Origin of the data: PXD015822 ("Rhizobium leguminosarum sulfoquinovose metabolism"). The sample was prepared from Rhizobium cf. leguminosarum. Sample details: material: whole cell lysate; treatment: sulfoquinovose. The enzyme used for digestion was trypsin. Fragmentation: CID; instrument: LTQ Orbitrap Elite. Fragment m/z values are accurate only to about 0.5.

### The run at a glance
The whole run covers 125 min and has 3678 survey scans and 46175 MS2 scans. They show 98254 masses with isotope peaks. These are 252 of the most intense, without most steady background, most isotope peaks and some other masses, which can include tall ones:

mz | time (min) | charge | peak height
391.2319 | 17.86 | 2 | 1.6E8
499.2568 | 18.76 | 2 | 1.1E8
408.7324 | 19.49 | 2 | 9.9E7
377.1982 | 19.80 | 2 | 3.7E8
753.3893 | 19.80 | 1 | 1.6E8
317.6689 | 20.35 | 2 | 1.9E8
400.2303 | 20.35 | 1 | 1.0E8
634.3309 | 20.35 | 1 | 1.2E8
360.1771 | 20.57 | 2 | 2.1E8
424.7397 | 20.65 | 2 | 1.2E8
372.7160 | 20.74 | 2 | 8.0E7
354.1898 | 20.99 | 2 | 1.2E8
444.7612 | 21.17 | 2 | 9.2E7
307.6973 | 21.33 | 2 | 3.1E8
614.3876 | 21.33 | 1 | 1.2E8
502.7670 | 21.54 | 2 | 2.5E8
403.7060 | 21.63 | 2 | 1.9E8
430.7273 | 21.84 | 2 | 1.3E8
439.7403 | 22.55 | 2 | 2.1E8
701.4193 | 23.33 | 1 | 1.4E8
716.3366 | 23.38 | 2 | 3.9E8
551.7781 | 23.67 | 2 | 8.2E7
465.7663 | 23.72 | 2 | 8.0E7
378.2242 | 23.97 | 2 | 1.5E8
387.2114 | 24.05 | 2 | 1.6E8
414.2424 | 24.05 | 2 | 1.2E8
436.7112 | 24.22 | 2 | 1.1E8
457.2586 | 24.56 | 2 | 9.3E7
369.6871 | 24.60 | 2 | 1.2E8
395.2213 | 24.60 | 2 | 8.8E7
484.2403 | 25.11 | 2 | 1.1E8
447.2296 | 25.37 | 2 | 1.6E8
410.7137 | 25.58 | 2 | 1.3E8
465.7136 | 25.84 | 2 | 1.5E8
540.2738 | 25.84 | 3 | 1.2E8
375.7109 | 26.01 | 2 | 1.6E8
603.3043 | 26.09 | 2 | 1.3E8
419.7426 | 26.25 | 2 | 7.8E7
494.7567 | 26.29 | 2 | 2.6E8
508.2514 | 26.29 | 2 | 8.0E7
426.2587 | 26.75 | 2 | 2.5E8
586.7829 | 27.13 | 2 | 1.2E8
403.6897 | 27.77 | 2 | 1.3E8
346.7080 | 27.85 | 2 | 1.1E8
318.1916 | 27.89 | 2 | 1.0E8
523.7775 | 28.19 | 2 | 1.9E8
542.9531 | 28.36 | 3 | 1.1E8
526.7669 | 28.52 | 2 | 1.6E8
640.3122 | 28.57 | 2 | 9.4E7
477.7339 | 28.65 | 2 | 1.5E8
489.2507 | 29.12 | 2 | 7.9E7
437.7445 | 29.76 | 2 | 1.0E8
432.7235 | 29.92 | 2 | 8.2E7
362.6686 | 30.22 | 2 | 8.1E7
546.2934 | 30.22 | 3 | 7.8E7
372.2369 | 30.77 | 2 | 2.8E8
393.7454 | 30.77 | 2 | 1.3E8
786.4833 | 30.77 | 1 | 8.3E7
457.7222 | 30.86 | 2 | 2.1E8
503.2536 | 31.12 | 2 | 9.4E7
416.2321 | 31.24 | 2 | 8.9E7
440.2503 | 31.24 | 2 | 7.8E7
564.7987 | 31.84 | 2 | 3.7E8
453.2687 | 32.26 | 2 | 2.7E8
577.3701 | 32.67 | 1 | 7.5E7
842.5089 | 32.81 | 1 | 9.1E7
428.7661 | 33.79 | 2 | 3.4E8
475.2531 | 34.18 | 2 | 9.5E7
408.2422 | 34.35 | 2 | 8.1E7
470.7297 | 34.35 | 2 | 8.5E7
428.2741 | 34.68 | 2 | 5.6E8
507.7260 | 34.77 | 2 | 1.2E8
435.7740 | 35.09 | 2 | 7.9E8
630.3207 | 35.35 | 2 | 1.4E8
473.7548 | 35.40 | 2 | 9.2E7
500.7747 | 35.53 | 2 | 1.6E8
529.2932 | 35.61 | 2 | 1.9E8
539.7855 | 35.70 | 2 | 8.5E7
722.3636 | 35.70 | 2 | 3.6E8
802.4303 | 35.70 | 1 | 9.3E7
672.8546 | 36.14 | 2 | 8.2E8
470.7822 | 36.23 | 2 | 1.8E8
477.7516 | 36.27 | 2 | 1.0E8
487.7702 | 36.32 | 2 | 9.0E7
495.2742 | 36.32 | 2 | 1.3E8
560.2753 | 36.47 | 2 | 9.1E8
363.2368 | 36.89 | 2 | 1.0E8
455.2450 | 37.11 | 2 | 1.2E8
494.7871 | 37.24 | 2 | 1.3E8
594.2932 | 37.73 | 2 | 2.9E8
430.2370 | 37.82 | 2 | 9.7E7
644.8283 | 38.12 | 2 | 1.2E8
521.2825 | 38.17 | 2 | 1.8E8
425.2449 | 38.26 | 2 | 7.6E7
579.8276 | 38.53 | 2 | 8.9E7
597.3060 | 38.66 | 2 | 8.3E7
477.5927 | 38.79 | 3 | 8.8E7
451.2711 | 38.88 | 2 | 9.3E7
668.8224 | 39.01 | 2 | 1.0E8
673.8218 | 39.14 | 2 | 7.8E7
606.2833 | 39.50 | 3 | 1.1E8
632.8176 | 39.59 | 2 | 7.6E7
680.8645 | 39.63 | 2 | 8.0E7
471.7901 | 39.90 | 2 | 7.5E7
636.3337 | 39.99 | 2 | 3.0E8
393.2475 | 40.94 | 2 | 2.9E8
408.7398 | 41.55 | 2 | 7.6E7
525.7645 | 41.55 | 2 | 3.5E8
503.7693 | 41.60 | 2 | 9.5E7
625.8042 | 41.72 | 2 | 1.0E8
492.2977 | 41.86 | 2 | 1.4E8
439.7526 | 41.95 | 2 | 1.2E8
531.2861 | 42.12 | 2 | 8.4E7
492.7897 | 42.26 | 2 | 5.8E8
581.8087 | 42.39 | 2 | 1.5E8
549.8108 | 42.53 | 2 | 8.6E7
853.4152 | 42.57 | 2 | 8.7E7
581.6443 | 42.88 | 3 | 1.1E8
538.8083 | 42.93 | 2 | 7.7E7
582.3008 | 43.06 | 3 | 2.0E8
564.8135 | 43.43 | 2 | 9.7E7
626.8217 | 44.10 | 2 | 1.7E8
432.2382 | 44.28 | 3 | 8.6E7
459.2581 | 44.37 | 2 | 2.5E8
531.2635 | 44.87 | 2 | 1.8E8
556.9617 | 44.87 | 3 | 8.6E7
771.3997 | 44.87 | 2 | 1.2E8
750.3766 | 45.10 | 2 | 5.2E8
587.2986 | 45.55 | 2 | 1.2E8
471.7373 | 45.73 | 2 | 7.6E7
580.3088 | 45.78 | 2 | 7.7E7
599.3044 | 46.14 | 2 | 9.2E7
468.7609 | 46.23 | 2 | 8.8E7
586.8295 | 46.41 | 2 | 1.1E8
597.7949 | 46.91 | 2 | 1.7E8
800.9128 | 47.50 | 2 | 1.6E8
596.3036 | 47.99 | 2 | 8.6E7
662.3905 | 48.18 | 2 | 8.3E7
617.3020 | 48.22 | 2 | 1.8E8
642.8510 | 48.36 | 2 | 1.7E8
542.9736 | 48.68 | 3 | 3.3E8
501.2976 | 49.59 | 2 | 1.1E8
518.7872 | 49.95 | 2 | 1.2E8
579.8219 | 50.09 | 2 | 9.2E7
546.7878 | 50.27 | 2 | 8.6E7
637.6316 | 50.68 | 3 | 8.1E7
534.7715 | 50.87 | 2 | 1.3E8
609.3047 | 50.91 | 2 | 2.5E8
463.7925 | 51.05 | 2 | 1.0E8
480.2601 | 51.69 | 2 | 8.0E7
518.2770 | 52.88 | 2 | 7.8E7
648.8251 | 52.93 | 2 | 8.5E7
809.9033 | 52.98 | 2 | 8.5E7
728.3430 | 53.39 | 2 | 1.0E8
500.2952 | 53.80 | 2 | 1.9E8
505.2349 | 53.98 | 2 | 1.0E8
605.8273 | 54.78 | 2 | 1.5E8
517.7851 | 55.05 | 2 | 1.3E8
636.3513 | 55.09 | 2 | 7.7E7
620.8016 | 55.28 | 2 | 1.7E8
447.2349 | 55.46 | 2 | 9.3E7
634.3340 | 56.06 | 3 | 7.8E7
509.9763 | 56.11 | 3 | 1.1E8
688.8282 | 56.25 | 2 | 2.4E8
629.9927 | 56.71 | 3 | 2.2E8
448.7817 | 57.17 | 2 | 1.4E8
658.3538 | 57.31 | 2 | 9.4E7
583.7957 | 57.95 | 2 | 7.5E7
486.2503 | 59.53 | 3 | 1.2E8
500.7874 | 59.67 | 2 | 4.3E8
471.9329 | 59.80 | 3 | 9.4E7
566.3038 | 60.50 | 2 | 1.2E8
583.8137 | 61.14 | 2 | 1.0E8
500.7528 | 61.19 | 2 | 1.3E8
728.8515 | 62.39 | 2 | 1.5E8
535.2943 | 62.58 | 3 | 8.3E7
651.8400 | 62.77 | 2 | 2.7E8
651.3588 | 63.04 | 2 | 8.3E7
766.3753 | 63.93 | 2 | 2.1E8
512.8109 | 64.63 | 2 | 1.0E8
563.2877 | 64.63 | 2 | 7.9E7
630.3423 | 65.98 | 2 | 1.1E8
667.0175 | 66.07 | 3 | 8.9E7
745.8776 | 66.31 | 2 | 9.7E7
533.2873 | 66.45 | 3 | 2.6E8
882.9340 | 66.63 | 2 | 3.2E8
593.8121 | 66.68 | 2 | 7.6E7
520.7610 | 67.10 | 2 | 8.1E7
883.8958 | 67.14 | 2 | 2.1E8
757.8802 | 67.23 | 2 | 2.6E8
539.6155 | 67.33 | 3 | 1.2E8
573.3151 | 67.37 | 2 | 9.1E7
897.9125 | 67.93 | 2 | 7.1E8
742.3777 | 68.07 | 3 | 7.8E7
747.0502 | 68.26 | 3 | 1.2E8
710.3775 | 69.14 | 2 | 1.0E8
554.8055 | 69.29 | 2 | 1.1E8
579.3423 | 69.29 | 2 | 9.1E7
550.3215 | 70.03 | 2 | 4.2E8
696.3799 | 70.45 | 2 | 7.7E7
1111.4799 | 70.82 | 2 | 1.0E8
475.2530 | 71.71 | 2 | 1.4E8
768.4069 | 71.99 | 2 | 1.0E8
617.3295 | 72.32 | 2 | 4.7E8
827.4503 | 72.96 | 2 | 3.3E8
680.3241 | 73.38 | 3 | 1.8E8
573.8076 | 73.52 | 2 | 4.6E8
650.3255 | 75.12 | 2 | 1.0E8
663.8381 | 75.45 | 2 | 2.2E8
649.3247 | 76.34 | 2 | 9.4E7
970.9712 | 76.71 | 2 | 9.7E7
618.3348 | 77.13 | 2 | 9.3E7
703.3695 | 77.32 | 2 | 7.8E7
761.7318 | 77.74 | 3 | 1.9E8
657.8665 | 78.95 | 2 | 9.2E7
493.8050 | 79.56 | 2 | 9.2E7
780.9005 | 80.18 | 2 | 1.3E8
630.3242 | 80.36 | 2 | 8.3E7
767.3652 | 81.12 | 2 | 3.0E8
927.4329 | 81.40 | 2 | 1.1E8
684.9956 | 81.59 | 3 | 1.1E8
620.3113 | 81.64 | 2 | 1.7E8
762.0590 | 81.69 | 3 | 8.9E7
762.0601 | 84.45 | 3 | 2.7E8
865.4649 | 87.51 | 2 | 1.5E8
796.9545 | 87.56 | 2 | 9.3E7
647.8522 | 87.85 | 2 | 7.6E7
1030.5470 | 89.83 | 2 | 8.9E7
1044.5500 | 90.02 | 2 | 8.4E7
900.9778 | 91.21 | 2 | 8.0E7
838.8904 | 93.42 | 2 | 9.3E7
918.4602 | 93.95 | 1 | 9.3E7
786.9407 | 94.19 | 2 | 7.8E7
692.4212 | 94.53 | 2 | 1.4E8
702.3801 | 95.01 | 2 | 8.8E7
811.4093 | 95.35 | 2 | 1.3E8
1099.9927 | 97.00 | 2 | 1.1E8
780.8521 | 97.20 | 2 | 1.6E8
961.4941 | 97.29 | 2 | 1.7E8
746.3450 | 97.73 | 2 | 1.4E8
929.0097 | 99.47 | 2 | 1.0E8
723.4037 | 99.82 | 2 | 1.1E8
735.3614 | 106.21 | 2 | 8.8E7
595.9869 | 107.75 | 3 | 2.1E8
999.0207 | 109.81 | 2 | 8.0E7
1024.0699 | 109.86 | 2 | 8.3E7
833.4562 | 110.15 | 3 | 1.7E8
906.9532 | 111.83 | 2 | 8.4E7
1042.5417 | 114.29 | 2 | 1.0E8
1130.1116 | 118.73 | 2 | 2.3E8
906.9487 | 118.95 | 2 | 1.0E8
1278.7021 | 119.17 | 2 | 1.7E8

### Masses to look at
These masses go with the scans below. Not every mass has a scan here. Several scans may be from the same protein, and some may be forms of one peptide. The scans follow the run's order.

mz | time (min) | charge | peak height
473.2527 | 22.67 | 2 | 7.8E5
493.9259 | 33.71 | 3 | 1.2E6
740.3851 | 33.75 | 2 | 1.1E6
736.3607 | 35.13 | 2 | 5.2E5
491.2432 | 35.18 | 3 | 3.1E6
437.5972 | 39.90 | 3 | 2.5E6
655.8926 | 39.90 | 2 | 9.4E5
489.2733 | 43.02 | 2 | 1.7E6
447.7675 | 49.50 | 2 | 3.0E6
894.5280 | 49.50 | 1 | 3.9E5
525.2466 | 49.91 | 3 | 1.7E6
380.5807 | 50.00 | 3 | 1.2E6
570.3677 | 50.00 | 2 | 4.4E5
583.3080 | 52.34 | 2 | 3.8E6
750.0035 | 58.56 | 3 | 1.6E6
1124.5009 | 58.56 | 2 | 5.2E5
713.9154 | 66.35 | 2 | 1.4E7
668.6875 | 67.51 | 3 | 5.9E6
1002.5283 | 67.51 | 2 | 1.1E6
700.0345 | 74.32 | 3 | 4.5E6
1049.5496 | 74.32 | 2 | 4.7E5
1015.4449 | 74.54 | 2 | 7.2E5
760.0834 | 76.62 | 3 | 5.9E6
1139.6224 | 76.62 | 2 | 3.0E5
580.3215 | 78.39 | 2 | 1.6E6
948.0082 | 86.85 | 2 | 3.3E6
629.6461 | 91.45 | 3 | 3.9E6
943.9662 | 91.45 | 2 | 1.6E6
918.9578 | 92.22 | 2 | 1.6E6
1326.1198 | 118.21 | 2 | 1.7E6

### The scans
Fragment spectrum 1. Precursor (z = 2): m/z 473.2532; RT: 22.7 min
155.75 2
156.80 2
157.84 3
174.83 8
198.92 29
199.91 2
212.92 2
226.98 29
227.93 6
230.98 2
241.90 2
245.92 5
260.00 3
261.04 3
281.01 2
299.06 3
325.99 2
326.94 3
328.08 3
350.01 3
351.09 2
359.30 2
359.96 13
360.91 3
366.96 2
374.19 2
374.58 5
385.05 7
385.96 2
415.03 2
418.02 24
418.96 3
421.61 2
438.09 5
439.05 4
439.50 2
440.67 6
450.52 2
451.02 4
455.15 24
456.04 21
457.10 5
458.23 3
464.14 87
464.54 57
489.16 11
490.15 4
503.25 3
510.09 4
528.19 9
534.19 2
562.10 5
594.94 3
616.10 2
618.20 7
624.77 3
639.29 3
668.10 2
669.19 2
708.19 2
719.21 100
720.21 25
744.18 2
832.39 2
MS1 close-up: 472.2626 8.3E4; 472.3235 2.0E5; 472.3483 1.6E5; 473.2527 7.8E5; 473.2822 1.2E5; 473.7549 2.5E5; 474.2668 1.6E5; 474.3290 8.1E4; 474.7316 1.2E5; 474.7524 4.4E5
Top candidate: LITEAGADR, 99%
From: Ribose-phosphate pyrophosphokinase (A4A59_016080, A0ACD5F073, Rhizobium leguminosarum)
Fragment ions:
174.83 → y1
198.92 → a2
226.98 → b2
328.08 → b3
359.96 → y7 2+
418.02 → y4
418.96 → y4 isotope
464.14 → precursor-H2O 2+
489.16 → y5
490.15 → y5 isotope
510.09 → b5-H2O
528.19 → b5
618.20 → y6
719.21 → y7
720.21 → y7 isotope
832.39 → y8

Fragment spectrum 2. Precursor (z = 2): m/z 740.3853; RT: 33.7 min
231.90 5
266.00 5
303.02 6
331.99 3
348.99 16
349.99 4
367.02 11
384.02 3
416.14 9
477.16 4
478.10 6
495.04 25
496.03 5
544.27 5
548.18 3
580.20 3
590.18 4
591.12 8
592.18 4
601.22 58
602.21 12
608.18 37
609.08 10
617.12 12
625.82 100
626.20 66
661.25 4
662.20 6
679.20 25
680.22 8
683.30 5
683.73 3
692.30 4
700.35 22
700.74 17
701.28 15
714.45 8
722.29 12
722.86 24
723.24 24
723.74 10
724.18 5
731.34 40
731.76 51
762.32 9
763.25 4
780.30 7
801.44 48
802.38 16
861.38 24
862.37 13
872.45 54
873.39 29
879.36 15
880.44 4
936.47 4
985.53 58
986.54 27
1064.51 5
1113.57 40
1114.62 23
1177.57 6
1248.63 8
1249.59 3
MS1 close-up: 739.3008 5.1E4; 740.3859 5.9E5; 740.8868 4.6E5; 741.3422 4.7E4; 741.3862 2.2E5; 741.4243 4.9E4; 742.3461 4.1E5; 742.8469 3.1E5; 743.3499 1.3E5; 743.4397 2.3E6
Top candidate: NDHQLATVGQLAGR, 99%
From: Glucuronosyltransferase (HLI17_33275, A0A7Y2RBS3, Rhizobium laguerreae)
Fragment ions:
303.02 → y3
348.99 → b3-H2O
367.02 → b3
416.14 → y4
477.16 → b4-H2O
478.10 → b4-NH3
495.04 → b4
496.03 → b4 isotope
544.27 → y5
580.20 → a5
590.18 → b5-H2O
591.12 → b5-NH3
601.22 → y6
602.21 → y6 isotope
608.18 → b5
609.08 → b5 isotope
625.82 → y12 2+
661.25 → b6-H2O
662.20 → b6-NH3
679.20 → b6
680.22 → b6 isotope
700.35 → y7
731.34 → precursor-H2O 2+
762.32 → b7-H2O
780.30 → b7
801.44 → y8
802.38 → y8 isotope
861.38 → b8-H2O
872.45 → y9
873.39 → y9 isotope
879.36 → b8
880.44 → b8 isotope
936.47 → b9
985.53 → y10
986.54 → y10 isotope
1064.51 → b10
1113.57 → y11
1114.62 → y11 isotope
1177.57 → b11
1248.63 → b12
1249.59 → b12 isotope

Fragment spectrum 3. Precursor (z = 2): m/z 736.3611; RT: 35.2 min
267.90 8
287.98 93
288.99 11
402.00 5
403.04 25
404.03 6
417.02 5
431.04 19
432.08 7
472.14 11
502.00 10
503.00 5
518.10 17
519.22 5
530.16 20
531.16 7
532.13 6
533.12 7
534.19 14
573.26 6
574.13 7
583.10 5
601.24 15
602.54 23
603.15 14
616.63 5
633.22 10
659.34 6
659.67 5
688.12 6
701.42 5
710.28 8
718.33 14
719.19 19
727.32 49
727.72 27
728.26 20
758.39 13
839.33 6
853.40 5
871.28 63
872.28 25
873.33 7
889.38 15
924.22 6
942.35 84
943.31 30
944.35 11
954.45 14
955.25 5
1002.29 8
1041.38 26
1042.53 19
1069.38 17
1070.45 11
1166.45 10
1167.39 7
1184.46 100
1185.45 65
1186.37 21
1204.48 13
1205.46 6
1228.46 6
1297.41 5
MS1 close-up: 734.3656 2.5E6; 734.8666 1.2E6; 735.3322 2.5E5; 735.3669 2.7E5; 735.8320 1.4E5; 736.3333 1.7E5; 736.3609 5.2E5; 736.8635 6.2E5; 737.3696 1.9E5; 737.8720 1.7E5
Top candidate: PGIYVAHTDDDLR, 99%
From: Glucuronosyltransferase (HLI17_33275, A0A7Y2RBS3, Rhizobium laguerreae)
Fragment ions:
287.98 → y2
403.04 → y3
404.03 → y3 isotope
431.04 → b4
432.08 → b4 isotope
472.14 → y8 2+
518.10 → y4
519.22 → y4 isotope
530.16 → b5
531.16 → b5 isotope
573.26 → a6
601.24 → b6
603.15 → y10 2+
633.22 → y5
659.34 → y11 2+
710.28 → a7
727.32 → precursor-H2O 2+
839.33 → b8
853.40 → y7-H2O
871.28 → y7
872.28 → y7 isotope
924.22 → y8-H2O
942.35 → y8
943.31 → y8 isotope
954.45 → b9
1041.38 → y9
1042.53 → y9 isotope
1069.38 → b10
1070.45 → b10 isotope
1166.45 → b11-H2O
1184.46 → b11
1185.45 → b11 isotope
1204.48 → y10
1205.46 → y10 isotope
1297.41 → b12

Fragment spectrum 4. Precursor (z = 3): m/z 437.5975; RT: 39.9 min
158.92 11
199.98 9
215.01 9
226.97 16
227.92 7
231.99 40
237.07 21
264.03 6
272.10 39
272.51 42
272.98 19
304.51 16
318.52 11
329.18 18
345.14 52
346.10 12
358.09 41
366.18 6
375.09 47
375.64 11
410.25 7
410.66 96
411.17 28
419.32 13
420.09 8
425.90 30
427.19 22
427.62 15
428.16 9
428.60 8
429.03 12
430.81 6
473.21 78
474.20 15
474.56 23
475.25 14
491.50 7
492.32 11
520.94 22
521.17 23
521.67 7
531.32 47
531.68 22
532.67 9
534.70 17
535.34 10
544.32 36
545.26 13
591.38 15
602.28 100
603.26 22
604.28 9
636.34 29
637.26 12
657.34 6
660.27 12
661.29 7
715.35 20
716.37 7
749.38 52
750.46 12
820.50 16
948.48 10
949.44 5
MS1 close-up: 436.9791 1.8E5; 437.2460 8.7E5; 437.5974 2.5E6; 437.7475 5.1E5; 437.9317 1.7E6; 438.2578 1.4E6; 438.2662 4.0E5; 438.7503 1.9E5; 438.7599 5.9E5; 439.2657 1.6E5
Top candidate: ELSKPVLAQIGR, 99%
From: Glucuronosyltransferase (HLI17_33275, A0A7Y2RBS3, Rhizobium laguerreae)
Fragment ions:
215.01 → a2 or y2-NH3
231.99 → y2
237.07 → y4 2+
272.51 → y5 2+
329.18 → y6 2+
345.14 → y3
410.66 → b8-H2O 2+
427.19 → y8 2+
473.21 → y4
474.20 → y4 isotope
491.50 → y9 2+
531.32 → b10-H2O 2+
534.70 → y10 2+
544.32 → y5
545.26 → y5 isotope
591.38 → y11 2+
636.34 → b6-H2O
637.26 → b6-H2O isotope
657.34 → y6
948.48 → b9-H2O

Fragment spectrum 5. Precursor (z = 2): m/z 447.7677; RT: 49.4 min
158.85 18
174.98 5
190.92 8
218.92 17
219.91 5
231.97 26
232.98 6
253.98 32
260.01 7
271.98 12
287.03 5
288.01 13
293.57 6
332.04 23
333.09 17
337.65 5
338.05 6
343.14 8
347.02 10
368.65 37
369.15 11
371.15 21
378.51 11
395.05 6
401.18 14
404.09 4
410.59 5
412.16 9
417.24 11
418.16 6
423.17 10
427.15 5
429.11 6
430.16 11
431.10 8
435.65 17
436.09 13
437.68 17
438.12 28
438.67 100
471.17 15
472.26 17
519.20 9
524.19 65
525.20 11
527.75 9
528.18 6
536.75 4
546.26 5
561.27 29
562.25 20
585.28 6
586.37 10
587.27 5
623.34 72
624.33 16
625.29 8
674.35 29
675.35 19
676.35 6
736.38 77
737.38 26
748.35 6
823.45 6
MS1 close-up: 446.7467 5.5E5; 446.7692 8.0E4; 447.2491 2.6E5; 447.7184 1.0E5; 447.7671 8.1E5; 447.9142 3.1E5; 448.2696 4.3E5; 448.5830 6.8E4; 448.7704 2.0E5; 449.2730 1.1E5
Top candidate: ASLVTYLK, 99%
From: Glucuronosyltransferase (HLI17_33275, A0A7Y2RBS3, Rhizobium laguerreae)
Fragment ions:
260.01 → y2
271.98 → b3
343.14 → a4
368.65 → y6 2+
371.15 → b4
412.16 → y7 2+
423.17 → y3
438.67 → precursor-H2O 2+
472.26 → b5
524.19 → y4
525.20 → y4 isotope
623.34 → y5
624.33 → y5 isotope
736.38 → y6
737.38 → y6 isotope
748.35 → b7
823.45 → y7

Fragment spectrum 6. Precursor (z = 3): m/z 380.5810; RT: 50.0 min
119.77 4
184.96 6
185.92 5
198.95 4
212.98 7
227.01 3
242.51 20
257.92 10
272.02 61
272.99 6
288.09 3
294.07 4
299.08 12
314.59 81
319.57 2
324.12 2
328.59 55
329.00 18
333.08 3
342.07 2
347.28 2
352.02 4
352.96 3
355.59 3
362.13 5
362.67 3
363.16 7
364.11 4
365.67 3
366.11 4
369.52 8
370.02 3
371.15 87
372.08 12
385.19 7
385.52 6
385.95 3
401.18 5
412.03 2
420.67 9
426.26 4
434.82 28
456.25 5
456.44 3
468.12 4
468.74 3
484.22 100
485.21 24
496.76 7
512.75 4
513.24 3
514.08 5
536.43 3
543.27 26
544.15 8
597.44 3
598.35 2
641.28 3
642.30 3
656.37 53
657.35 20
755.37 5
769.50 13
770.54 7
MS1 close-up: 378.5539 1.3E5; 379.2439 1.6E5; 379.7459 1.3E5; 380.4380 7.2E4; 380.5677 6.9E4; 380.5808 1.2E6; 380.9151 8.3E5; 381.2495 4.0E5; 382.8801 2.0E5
Top candidate: FGKPIILVPR, 99%
From: Glucuronosyltransferase (HLI17_33275, A0A7Y2RBS3, Rhizobium laguerreae)
Fragment ions:
242.51 → y4 2+
272.02 → y2
299.08 → y5 2+
328.59 → b6 2+
333.08 → b3
371.15 → y3
372.08 → y3 isotope
385.19 → b7 2+
434.82 → b8 2+
484.22 → y4
485.21 → y4 isotope
496.76 → y9 2+
543.27 → b5
544.15 → b5 isotope
597.44 → y5
656.37 → b6
657.35 → b6 isotope
769.50 → b7
770.54 → b7 isotope

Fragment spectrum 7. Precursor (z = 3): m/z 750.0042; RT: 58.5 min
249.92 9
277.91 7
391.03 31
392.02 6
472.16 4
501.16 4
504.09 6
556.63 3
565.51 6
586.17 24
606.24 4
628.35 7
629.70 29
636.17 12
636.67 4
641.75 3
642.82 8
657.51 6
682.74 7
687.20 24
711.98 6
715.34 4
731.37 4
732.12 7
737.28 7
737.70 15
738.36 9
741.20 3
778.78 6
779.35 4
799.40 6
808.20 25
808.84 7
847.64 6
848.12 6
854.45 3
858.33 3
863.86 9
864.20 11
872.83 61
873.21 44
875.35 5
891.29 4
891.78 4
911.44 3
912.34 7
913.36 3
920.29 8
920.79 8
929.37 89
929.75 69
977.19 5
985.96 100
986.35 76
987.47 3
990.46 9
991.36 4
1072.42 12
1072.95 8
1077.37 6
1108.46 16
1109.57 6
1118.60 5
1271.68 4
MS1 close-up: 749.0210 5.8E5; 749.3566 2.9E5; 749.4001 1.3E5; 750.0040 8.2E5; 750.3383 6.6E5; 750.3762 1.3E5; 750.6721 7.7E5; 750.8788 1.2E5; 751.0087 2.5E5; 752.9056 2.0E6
Top candidate: NYLLEELDSPSHEDSSEAGR, 90%
From: Glucuronosyltransferase (HLI17_33275, A0A7Y2RBS3, Rhizobium laguerreae)
Fragment ions:
391.03 → b3
392.02 → b3 isotope
501.16 → y5-H2O
586.17 → y11 2+
606.24 → y6
629.70 → y12 2+
687.20 → y13 2+
808.20 → y15 2+
858.33 → b7-NH3
863.86 → y16-H2O 2+
872.83 → y16 2+
875.35 → b7
920.79 → y17-H2O 2+ or y17-NH3 2+
929.37 → y17 2+
985.96 → y18 2+
990.46 → b8
991.36 → b8 isotope
1077.37 → b9

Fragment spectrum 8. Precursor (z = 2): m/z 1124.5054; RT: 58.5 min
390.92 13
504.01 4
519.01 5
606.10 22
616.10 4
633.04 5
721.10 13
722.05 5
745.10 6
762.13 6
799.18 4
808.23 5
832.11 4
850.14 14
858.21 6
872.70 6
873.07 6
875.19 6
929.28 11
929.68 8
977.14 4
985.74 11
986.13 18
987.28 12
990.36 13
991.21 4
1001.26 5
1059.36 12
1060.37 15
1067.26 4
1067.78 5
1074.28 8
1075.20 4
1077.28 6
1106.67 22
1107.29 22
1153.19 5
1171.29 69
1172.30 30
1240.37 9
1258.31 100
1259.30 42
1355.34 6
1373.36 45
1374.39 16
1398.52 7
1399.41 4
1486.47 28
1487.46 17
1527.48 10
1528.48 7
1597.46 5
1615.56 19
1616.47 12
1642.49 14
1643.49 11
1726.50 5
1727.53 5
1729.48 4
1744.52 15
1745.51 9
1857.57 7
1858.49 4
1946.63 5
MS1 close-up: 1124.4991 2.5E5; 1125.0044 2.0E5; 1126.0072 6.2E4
Same neutral mass as scan 7, in a different charge state and at about the same time. Shared peaks include scan 7's b7, b8, b9, y6, y15 2+, y16 2+, y17 2+ and y18 2+.
Top candidate: NYLLEELDSPSHEDSSEAGR, 99%
From: Glucuronosyltransferase (HLI17_33275, A0A7Y2RBS3, Rhizobium laguerreae)
Fragment ions:
390.92 → b3
504.01 → b4
519.01 → y5
606.10 → y6
616.10 → b5-NH3
633.04 → b5
721.10 → y7
722.05 → y7 isotope
745.10 → b6-NH3
762.13 → b6
799.18 → y15-H2O 2+
808.23 → y15 2+
832.11 → y8-H2O
850.14 → y8
858.21 → b7-NH3
872.70 → y16 2+
875.19 → b7
929.28 → y17 2+
986.13 → y18 2+
990.36 → b8
991.21 → b8 isotope
1059.36 → b9-H2O
1060.37 → b9-NH3
1067.78 → y19 2+
1074.28 → y10
1075.20 → y10 isotope
1077.28 → b9
1153.19 → y11-H2O
1171.29 → y11
1172.30 → y11 isotope
1240.37 → y12-H2O
1258.31 → y12
1259.30 → y12 isotope
1355.34 → y13-H2O
1373.36 → y13
1374.39 → y13 isotope
1398.52 → b12
1399.41 → b12 isotope
1486.47 → y14
1487.46 → y14 isotope
1527.48 → b13
1528.48 → b13 isotope
1597.46 → y15-H2O
1615.56 → y15
1616.47 → y15 isotope
1642.49 → b14
1643.49 → b14 isotope
1726.50 → y16-H2O
1727.53 → y16-NH3
1729.48 → b15
1744.52 → y16
1745.51 → y16 isotope
1857.57 → y17
1858.49 → y17 isotope

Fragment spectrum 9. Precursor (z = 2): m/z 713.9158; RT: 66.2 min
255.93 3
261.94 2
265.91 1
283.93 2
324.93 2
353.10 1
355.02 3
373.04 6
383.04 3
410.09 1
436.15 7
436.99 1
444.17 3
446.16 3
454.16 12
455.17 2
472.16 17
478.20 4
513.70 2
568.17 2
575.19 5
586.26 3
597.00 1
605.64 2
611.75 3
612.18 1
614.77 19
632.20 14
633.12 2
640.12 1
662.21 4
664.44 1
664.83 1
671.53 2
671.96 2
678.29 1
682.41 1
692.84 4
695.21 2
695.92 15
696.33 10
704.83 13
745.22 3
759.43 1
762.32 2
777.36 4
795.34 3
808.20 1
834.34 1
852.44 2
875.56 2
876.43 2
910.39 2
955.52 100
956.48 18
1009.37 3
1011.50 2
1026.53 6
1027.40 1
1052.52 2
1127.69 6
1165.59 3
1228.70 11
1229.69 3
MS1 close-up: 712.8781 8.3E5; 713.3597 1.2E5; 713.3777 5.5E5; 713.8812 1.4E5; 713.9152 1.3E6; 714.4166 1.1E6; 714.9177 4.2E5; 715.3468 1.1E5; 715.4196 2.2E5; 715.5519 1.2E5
Top candidate: VVTTAPLIGEAISR, 99%
From: Ribose-phosphate pyrophosphokinase (A4A59_016080, A0ACD5F073, Rhizobium leguminosarum)
Fragment ions:
383.04 → b4-H2O
444.17 → a5
446.16 → y4
454.16 → b5-H2O
455.17 → b5-H2O isotope
472.16 → b5
478.20 → y9 2+
513.70 → y10 2+
575.19 → y5
614.77 → y12 2+
632.20 → y6
633.12 → y6 isotope
704.83 → precursor-H2O 2+
745.22 → y7
777.36 → b8-H2O
795.34 → b8
852.44 → b9
955.52 → y9
956.48 → y9 isotope
1009.37 → y10-NH3
1026.53 → y10
1027.40 → y10 isotope
1052.52 → b11
1165.59 → b12
1228.70 → y12
1229.69 → y12 isotope

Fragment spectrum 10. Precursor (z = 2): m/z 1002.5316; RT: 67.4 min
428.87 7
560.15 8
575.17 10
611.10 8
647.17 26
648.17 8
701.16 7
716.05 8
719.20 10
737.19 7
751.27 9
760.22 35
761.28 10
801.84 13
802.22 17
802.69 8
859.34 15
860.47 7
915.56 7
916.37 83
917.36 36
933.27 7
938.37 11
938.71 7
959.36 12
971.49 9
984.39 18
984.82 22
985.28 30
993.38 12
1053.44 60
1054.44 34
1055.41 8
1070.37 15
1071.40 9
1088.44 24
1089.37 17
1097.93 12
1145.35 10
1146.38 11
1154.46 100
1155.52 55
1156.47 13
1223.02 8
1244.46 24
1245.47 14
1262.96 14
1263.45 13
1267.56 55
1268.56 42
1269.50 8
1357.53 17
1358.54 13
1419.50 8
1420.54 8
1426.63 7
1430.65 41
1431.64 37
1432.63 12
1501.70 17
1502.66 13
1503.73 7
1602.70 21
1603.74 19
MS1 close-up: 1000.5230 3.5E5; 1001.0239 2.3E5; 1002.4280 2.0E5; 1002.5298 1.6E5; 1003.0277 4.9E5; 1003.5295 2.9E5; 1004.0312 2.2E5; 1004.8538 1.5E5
Top candidate: GASSVTAYITHGVLSGGAVTR, 99%
From: Ribose-phosphate pyrophosphokinase (A4A59_016080, A0ACD5F073, Rhizobium leguminosarum)
Fragment ions:
560.15 → y6
647.17 → y7
648.17 → y7 isotope
716.05 → y14 2+
719.20 → b8-H2O
737.19 → b8
751.27 → y15 2+ or b16 2+
760.22 → y8
761.28 → y8 isotope
801.84 → y16 2+
859.34 → y9
860.47 → y9 isotope
915.56 → b20 2+
916.37 → y10
917.36 → y10 isotope
933.27 → b10-H2O
938.37 → y19 2+
993.38 → precursor-H2O 2+
1053.44 → y11
1054.44 → y11 isotope
1070.37 → b11-H2O
1071.40 → b11-H2O isotope
1088.44 → b11
1089.37 → b11 isotope
1145.35 → b12
1154.46 → y12
1155.52 → y12 isotope
1244.46 → b13
1245.47 → b13 isotope
1267.56 → y13
1268.56 → y13 isotope
1357.53 → b14
1358.54 → b14 isotope
1426.63 → b15-H2O
1430.65 → y14
1431.64 → y14 isotope
1501.70 → y15
1502.66 → y15 isotope
1602.70 → y16
1603.74 → y16 isotope

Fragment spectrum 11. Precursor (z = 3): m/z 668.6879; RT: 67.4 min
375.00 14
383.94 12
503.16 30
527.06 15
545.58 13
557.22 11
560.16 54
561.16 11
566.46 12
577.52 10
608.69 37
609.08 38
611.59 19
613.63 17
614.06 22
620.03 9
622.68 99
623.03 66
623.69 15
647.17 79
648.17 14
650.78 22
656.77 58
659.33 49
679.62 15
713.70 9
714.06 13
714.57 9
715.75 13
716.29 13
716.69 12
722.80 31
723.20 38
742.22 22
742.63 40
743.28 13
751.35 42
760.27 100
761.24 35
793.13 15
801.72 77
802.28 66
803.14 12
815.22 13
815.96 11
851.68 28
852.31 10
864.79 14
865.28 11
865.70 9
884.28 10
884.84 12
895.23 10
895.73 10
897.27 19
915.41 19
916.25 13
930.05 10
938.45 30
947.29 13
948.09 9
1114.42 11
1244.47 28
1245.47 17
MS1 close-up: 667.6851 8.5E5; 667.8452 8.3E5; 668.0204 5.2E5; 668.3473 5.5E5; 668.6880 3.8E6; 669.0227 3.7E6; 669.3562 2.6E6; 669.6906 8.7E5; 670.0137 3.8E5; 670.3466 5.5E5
Same neutral mass as scan 10, at another charge and at about the same time. Recurring here: that scan's b13, b20 2+, y6, y7, y8, y14 2+, y16 2+ and y19 2+.
Top candidate: GASSVTAYITHGVLSGGAVTR, 99%
From: Ribose-phosphate pyrophosphokinase (A4A59_016080, A0ACD5F073, Rhizobium leguminosarum)
Fragment ions:
375.00 → y3
503.16 → y5 or b6
527.06 → y11 2+
560.16 → y6
561.16 → y6 isotope
622.68 → b13 2+
647.17 → y7
648.17 → y7 isotope
713.70 → b15-H2O 2+
715.75 → y14 2+
723.20 → b15 2+
751.35 → y15 2+ or b16 2+
760.27 → y8
761.24 → y8 isotope
801.72 → y16 2+
815.22 → b18 2+
864.79 → b19 2+
915.41 → b20 2+
938.45 → y19 2+
1244.47 → b13
1245.47 → b13 isotope

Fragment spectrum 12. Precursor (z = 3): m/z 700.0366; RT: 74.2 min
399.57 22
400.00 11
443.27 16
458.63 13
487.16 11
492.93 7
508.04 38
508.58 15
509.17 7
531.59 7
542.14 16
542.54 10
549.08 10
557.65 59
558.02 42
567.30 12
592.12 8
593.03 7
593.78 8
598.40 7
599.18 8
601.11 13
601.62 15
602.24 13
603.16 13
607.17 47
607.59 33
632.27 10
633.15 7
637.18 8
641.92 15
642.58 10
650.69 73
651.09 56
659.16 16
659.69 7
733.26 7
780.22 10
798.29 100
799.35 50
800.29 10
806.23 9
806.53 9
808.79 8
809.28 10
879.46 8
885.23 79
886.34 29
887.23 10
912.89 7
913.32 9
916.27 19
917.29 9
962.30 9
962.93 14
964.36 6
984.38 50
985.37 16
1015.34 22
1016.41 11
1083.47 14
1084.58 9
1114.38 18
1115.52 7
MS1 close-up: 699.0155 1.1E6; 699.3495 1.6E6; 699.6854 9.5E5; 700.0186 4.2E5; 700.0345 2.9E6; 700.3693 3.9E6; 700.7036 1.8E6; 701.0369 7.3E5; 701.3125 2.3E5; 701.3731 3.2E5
Top candidate: SHYDLSNVVVVSPDVGGVVR, 90%
From: Ribose-phosphate pyrophosphokinase (A4A59_016080, A0ACD5F073, Rhizobium leguminosarum)
Fragment ions:
399.57 → y8 2+
443.27 → y9 2+
458.63 → b8 2+
487.16 → y5
492.93 → y10 2+
508.04 → b9 2+
542.14 → y11 2+
557.65 → b10 2+
598.40 → b11-H2O 2+
607.17 → b11 2+
650.69 → b12 2+
798.29 → y8
799.35 → y8 isotope
806.23 → b15 2+
885.23 → y9
886.34 → y9 isotope
913.32 → b18 2+
916.27 → b8
917.29 → b8 isotope
962.30 → b19 2+
984.38 → y10
985.37 → y10 isotope
1015.34 → b9
1016.41 → b9 isotope
1083.47 → y11
1084.58 → y11 isotope
1114.38 → b10
1115.52 → b10 isotope

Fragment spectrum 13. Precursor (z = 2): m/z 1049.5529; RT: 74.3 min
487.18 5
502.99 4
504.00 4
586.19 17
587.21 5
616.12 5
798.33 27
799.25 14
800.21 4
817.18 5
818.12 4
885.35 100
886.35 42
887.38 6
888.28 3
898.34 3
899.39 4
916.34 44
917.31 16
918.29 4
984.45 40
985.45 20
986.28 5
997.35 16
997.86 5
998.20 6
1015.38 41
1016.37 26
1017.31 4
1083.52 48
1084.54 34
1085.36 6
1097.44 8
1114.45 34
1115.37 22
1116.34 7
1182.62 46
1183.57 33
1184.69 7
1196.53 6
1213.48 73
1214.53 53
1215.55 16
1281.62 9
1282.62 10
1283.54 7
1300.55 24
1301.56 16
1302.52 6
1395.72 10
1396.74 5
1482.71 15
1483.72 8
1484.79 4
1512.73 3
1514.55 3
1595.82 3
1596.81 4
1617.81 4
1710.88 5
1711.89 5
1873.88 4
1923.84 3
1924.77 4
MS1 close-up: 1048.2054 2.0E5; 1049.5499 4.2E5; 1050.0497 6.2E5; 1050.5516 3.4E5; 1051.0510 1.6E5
The same neutral mass as scan 12, at another charge and at about the same time. The peaks in common include scan 12's b8, b9, b10, y5, y8, y9, y10 and y11.
Top candidate: SHYDLSNVVVVSPDVGGVVR, 99%
From: Ribose-phosphate pyrophosphokinase (A4A59_016080, A0ACD5F073, Rhizobium leguminosarum)
Fragment ions:
487.18 → y5
502.99 → b4
586.19 → y6
587.21 → y6 isotope
616.12 → b5
798.33 → y8
817.18 → b7
885.35 → y9
886.35 → y9 isotope
898.34 → b8-H2O
899.39 → b8-NH3
916.34 → b8
917.31 → b8 isotope
984.45 → y10
985.45 → y10 isotope
997.35 → b9-H2O
1015.38 → b9
1016.37 → b9 isotope
1083.52 → y11
1084.54 → y11 isotope
1097.44 → b10-NH3
1114.45 → b10
1115.37 → b10 isotope
1182.62 → y12
1183.57 → y12 isotope
1196.53 → b11-NH3
1213.48 → b11
1214.53 → b11 isotope
1281.62 → y13
1282.62 → b12-H2O
1300.55 → b12
1301.56 → b12 isotope
1395.72 → y14
1396.74 → y14 isotope
1482.71 → y15
1483.72 → y15 isotope
1512.73 → b14
1595.82 → y16
1596.81 → y16 isotope
1710.88 → y17
1711.89 → y17 isotope
1873.88 → y18
1923.84 → b19
1924.77 → b19 isotope

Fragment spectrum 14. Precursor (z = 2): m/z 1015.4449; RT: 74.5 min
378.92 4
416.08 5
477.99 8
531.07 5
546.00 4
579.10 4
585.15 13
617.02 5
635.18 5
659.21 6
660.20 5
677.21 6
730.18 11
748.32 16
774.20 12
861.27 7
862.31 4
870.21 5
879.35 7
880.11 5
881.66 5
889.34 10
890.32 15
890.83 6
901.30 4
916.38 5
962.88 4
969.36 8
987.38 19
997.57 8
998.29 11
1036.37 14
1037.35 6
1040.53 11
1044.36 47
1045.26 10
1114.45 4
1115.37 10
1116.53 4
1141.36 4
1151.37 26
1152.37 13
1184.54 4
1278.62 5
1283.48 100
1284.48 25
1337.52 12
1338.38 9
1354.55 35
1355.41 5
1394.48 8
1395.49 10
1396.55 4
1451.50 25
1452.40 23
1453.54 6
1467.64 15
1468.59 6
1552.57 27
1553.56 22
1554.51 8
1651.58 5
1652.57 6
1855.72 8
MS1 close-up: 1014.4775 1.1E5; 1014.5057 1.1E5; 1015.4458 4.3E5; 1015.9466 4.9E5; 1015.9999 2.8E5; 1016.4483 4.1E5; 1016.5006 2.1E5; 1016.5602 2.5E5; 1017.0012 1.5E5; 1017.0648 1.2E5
Top candidate: none found

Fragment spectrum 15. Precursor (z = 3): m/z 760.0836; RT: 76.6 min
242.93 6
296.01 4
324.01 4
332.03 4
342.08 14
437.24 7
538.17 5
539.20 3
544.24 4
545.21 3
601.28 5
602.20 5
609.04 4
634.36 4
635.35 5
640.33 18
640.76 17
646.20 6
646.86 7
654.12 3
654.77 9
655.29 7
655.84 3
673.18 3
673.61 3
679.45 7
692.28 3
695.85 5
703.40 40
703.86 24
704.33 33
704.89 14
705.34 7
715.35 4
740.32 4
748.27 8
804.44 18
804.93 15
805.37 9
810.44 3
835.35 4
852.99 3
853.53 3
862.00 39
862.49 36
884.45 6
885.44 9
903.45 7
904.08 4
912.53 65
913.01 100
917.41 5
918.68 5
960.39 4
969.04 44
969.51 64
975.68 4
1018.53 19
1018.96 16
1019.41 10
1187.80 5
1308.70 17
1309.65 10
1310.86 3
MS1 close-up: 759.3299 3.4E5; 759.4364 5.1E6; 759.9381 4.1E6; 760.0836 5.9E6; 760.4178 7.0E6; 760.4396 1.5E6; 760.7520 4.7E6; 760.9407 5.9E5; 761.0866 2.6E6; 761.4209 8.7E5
Top candidate: ELVITDSIQPTTAVLSAHNIR, 90%
From: Ribose-phosphate pyrophosphokinase (A4A59_016080, A0ACD5F073, Rhizobium leguminosarum)
Fragment ions:
342.08 → b3
437.24 → b4-H2O
640.33 → y12 2+
740.32 → b7-H2O
804.44 → y15 2+
810.44 → y7
862.00 → y16 2+
912.53 → y17 2+
969.51 → y18 2+
1018.53 → y19 2+

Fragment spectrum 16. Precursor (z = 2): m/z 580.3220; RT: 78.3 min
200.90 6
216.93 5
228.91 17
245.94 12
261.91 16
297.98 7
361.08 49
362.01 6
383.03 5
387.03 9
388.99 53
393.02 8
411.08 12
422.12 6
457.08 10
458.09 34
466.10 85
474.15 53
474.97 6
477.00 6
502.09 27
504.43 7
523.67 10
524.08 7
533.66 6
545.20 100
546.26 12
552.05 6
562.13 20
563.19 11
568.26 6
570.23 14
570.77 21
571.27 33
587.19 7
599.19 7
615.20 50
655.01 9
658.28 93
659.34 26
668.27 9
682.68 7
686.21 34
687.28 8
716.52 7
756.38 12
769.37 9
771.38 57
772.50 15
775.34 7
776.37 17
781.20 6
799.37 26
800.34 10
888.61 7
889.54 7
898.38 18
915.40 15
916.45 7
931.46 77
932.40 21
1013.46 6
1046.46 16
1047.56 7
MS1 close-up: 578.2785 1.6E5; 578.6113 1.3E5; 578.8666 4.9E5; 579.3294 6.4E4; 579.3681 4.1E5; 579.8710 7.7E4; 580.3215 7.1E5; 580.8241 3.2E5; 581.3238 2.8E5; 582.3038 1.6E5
Top candidate: LDC(cam)LLAIVDK, 99%
From: Ribose-phosphate pyrophosphokinase (A4A59_016080, A0ACD5F073, Rhizobium leguminosarum)
Fragment ions:
200.90 → a2
228.91 → b2
261.91 → y2
361.08 → y3 or a3
388.99 → b3
457.08 → y4-NH3 or y8-H2O 2+
466.10 → y8 2+
474.15 → y4
474.97 → y4 isotope
502.09 → b4
523.67 → y9 2+
545.20 → y5
546.26 → y5 isotope
571.27 → precursor-H2O 2+
587.19 → a5
615.20 → b5
658.28 → y6
659.34 → y6 isotope
668.27 → b6-H2O
686.21 → b6
687.28 → b6 isotope
771.38 → y7
772.50 → y7 isotope
799.37 → b7
800.34 → b7 isotope
898.38 → b8
931.46 → y8
932.40 → y8 isotope
1013.46 → b9
1046.46 → y9
1047.56 → y9 isotope

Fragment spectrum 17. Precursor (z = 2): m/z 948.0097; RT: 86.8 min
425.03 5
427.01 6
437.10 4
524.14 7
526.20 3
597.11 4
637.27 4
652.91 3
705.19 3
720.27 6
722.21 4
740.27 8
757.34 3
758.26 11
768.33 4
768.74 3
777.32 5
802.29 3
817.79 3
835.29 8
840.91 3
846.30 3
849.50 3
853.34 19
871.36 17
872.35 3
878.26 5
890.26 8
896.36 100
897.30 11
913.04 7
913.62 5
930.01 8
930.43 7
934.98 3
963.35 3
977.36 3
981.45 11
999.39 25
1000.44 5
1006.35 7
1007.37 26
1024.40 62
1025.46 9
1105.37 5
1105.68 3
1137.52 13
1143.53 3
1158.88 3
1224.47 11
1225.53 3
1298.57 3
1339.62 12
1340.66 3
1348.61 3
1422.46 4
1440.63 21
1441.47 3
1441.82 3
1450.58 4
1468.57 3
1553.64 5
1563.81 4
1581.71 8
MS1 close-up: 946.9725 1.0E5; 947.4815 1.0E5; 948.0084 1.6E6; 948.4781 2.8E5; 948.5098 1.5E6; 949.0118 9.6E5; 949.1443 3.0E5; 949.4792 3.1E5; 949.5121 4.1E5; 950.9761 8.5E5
Top candidate: ELVITDSIQPTTAVLSAH, 99%
From: Ribose-phosphate pyrophosphokinase (A4A59_016080, A0ACD5F073, Rhizobium leguminosarum)
Fragment ions:
427.01 → y4
437.10 → b4-H2O
526.20 → y5
597.11 → y6
740.27 → b7-H2O
758.26 → b7
777.32 → y15 2+
853.34 → b8-H2O
871.36 → b8
872.35 → b8 isotope
878.26 → y9-H2O
896.36 → y9
897.30 → y9 isotope
981.45 → b9-H2O
999.39 → b9
1000.44 → b9 isotope
1006.35 → y10-H2O
1007.37 → y10-NH3
1024.40 → y10
1025.46 → y10 isotope
1137.52 → y11
1224.47 → y12
1225.53 → y12 isotope
1298.57 → b12
1339.62 → y13
1340.66 → y13 isotope
1440.63 → y14
1441.47 → y14 isotope
1450.58 → b14-H2O
1468.57 → b14
1553.64 → y15
1563.81 → b15-H2O
1581.71 → b15

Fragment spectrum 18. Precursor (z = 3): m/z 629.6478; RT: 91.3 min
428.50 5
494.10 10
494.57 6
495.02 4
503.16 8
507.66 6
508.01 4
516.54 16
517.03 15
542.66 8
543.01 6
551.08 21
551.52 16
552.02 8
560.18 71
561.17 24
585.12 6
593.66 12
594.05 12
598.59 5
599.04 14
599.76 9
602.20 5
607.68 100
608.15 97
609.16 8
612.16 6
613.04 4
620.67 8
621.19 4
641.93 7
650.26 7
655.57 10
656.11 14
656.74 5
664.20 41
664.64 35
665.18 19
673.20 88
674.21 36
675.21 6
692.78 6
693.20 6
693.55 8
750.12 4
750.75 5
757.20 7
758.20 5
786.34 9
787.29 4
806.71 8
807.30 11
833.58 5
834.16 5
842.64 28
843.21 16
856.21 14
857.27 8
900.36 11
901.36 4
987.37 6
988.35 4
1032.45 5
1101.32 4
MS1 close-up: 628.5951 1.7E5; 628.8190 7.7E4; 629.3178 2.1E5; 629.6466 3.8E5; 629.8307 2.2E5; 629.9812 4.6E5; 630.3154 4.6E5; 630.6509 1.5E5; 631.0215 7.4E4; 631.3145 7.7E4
Top candidate: DRPGDSEVMNIIGDIAGK, 99%
From: Ribose-phosphate pyrophosphokinase (A4A59_016080, A0ACD5F073, Rhizobium leguminosarum)
Fragment ions:
494.10 → b9 2+
503.16 → y5
516.54 → y10 2+
551.08 → b10 2+
560.18 → y6
561.17 → y6 isotope
607.68 → b11 2+
664.20 → b12 2+
673.20 → y7
674.21 → y7 isotope
692.78 → b13 2+
757.20 → b7
786.34 → y8
787.29 → y8 isotope
807.30 → b15 2+
842.64 → b16 2+
856.21 → b8
857.27 → b8 isotope
900.36 → y9
901.36 → y9 isotope
987.37 → b9
988.35 → b9 isotope
1101.32 → b10

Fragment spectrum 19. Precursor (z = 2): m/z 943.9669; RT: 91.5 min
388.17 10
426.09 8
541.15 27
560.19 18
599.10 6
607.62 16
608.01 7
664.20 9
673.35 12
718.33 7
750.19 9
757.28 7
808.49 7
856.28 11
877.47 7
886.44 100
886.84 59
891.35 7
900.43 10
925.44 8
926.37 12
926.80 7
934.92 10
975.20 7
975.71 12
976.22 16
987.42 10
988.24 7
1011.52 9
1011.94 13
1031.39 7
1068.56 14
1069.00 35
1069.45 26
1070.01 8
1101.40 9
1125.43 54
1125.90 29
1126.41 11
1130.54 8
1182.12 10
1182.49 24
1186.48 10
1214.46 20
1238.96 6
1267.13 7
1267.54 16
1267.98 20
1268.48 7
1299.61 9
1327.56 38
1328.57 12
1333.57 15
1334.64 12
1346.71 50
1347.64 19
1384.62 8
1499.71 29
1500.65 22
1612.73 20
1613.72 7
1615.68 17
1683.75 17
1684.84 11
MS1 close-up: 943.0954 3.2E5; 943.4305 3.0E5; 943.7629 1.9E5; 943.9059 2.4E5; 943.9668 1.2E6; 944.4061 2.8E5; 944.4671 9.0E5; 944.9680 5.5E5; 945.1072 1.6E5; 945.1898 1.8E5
The same neutral mass as scan 18, in a different charge state and at about the same time. The peaks in common include scan 18's b7, b8, b9, b10, y6, y7 and y9.
Top candidate: DRPGDSEVMNIIGDIAGK, 99%
From: Ribose-phosphate pyrophosphokinase (A4A59_016080, A0ACD5F073, Rhizobium leguminosarum)
Fragment ions:
388.17 → y4
426.09 → b4
541.15 → b5
560.19 → y6
673.35 → y7
757.28 → b7
808.49 → y16 2+
856.28 → b8
877.47 → y17-H2O 2+
886.44 → y17 2+
900.43 → y9
934.92 → precursor-H2O 2+
987.42 → b9
988.24 → b9 isotope
1031.39 → y10
1101.40 → b10
1130.54 → y11
1186.48 → a11
1214.46 → b11
1299.61 → a12
1327.56 → b12
1328.57 → b12 isotope
1346.71 → y13
1347.64 → y13 isotope
1384.62 → b13
1499.71 → b14
1612.73 → b15
1613.72 → b15 isotope
1615.68 → y16
1683.75 → b16
1684.84 → b16 isotope

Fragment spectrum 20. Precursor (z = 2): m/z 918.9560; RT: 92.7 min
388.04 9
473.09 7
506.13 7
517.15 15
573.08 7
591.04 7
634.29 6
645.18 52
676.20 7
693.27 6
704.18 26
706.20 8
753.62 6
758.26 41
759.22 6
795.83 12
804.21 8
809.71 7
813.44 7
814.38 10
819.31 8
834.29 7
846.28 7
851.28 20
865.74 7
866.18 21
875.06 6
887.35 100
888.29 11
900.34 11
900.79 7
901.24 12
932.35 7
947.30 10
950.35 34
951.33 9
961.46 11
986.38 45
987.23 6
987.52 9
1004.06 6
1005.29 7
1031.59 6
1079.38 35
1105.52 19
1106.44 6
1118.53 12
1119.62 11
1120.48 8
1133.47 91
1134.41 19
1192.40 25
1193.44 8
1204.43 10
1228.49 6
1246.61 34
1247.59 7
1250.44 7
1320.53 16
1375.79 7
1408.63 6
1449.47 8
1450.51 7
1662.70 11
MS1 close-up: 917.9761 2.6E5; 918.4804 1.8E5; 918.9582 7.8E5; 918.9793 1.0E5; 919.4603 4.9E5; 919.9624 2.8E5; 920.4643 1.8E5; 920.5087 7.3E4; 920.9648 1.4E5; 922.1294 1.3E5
Top candidate: FADQEIFVEIQENVR, 99%
From: Ribose-phosphate pyrophosphokinase (A4A59_016080, A0ACD5F073, Rhizobium leguminosarum)
Fragment ions:
388.04 → y3
517.15 → y4
573.08 → b5-H2O
591.04 → b5
645.18 → y5
676.20 → a6
704.18 → b6
758.26 → y6
759.22 → y6 isotope
809.71 → y13 2+
834.29 → b7-NH3
851.28 → b7
887.35 → y7
888.29 → y7 isotope
932.35 → b8-H2O
950.35 → b8
951.33 → b8 isotope
986.38 → y8
987.23 → y8 isotope
1079.38 → b9
1133.47 → y9
1134.41 → y9 isotope
1192.40 → b10
1193.44 → b10 isotope
1228.49 → y10-H2O
1246.61 → y10
1247.59 → y10 isotope
1320.53 → b11
1449.47 → b12
1450.51 → b12 isotope
1662.70 → b14

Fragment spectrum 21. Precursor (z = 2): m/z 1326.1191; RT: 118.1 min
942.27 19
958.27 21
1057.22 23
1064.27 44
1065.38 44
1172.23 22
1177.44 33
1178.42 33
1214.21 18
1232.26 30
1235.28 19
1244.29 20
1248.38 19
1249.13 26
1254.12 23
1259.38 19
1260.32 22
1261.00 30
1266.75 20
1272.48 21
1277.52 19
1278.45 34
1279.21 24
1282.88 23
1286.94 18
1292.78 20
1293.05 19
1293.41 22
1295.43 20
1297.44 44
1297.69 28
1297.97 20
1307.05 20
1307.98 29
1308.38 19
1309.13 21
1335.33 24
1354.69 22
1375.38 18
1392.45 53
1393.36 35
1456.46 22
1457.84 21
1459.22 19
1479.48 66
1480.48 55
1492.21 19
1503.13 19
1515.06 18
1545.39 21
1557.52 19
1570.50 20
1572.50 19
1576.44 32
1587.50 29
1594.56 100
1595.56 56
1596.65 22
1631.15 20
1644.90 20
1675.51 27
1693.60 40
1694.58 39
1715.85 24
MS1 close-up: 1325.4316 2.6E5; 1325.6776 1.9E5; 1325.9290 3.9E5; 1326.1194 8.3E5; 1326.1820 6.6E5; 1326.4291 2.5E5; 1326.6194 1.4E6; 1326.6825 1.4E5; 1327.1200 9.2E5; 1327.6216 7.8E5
Top candidate: DC(cam)LLIDDIVDSGGTLC(cam)NAADAMLAK, 90%
From: Ribose-phosphate pyrophosphokinase (A4A59_016080, A0ACD5F073, Rhizobium leguminosarum)
Fragment ions:
958.27 → b8
1057.22 → b9
1064.27 → y10
1172.23 → b10
1177.44 → y11
1259.38 → b11
1278.45 → y12
1335.33 → y13
1392.45 → y14
1393.36 → y14 isotope
1456.46 → b14-H2O
1479.48 → y15
1480.48 → y15 isotope
1587.50 → b15
1594.56 → y16
1595.56 → y16 isotope
1693.60 → y17
1694.58 → y17 isotope

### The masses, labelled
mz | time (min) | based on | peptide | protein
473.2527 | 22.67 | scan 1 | LITEAGADR | Ribose-phosphate pyrophosphokinase (A0ACD5F073)
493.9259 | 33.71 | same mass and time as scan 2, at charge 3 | NDHQLATVGQLAGR | Glucuronosyltransferase (A0A7Y2RBS3)
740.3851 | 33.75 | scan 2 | NDHQLATVGQLAGR | Glucuronosyltransferase (A0A7Y2RBS3)
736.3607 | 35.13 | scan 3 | PGIYVAHTDDDLR | Glucuronosyltransferase (A0A7Y2RBS3)
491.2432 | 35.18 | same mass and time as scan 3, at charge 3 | PGIYVAHTDDDLR | Glucuronosyltransferase (A0A7Y2RBS3)
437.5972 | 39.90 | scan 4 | ELSKPVLAQIGR | Glucuronosyltransferase (A0A7Y2RBS3)
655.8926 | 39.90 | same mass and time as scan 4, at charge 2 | ELSKPVLAQIGR | Glucuronosyltransferase (A0A7Y2RBS3)
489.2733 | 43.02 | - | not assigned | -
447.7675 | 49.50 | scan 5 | ASLVTYLK | Glucuronosyltransferase (A0A7Y2RBS3)
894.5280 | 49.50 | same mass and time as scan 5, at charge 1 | ASLVTYLK | Glucuronosyltransferase (A0A7Y2RBS3)
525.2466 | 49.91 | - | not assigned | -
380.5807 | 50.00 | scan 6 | FGKPIILVPR | Glucuronosyltransferase (A0A7Y2RBS3)
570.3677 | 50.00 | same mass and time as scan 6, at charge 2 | FGKPIILVPR | Glucuronosyltransferase (A0A7Y2RBS3)
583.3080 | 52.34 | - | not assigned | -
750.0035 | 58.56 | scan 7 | NYLLEELDSPSHEDSSEAGR | Glucuronosyltransferase (A0A7Y2RBS3)
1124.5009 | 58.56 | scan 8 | NYLLEELDSPSHEDSSEAGR | Glucuronosyltransferase (A0A7Y2RBS3)
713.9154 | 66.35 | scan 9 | VVTTAPLIGEAISR | Ribose-phosphate pyrophosphokinase (A0ACD5F073)
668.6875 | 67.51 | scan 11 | GASSVTAYITHGVLSGGAVTR | Ribose-phosphate pyrophosphokinase (A0ACD5F073)
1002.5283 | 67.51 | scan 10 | GASSVTAYITHGVLSGGAVTR | Ribose-phosphate pyrophosphokinase (A0ACD5F073)
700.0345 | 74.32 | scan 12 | SHYDLSNVVVVSPDVGGVVR | Ribose-phosphate pyrophosphokinase (A0ACD5F073)
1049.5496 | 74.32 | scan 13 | SHYDLSNVVVVSPDVGGVVR | Ribose-phosphate pyrophosphokinase (A0ACD5F073)
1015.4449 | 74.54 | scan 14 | not assigned | -
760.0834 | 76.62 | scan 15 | ELVITDSIQPTTAVLSAHNIR | Ribose-phosphate pyrophosphokinase (A0ACD5F073)
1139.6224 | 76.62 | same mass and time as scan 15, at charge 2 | ELVITDSIQPTTAVLSAHNIR | Ribose-phosphate pyrophosphokinase (A0ACD5F073)
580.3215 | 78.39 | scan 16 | LDC(cam)LLAIVDK | Ribose-phosphate pyrophosphokinase (A0ACD5F073)
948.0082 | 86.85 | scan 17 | ELVITDSIQPTTAVLSAH | Ribose-phosphate pyrophosphokinase (A0ACD5F073)
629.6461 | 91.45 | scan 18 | DRPGDSEVMNIIGDIAGK | Ribose-phosphate pyrophosphokinase (A0ACD5F073)
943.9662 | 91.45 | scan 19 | DRPGDSEVMNIIGDIAGK | Ribose-phosphate pyrophosphokinase (A0ACD5F073)
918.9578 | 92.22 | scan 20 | FADQEIFVEIQENVR | Ribose-phosphate pyrophosphokinase (A0ACD5F073)
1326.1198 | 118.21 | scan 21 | DC(cam)LLIDDIVDSGGTLC(cam)NAADAMLAK | Ribose-phosphate pyrophosphokinase (A0ACD5F073)

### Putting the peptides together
- Scans 1, 9, 10, 11, 12, 13, 15, 16, 17, 18, 19, 20 and 21: 10 peptides of Ribose-phosphate pyrophosphokinase (A4A59_016080, A0ACD5F073, Rhizobium leguminosarum). These scans cover residues 32-46, 112-120, 154-173, 181-190, 193-256 and 264-298 of its 310 residues.
- Scans 2, 3, 4, 5, 6, 7 and 8: 6 peptides of Glucuronosyltransferase (HLI17_33275, A0A7Y2RBS3, Rhizobium laguerreae). These scans cover residues 25-36, 80-89 and 98-152 of its 158 residues.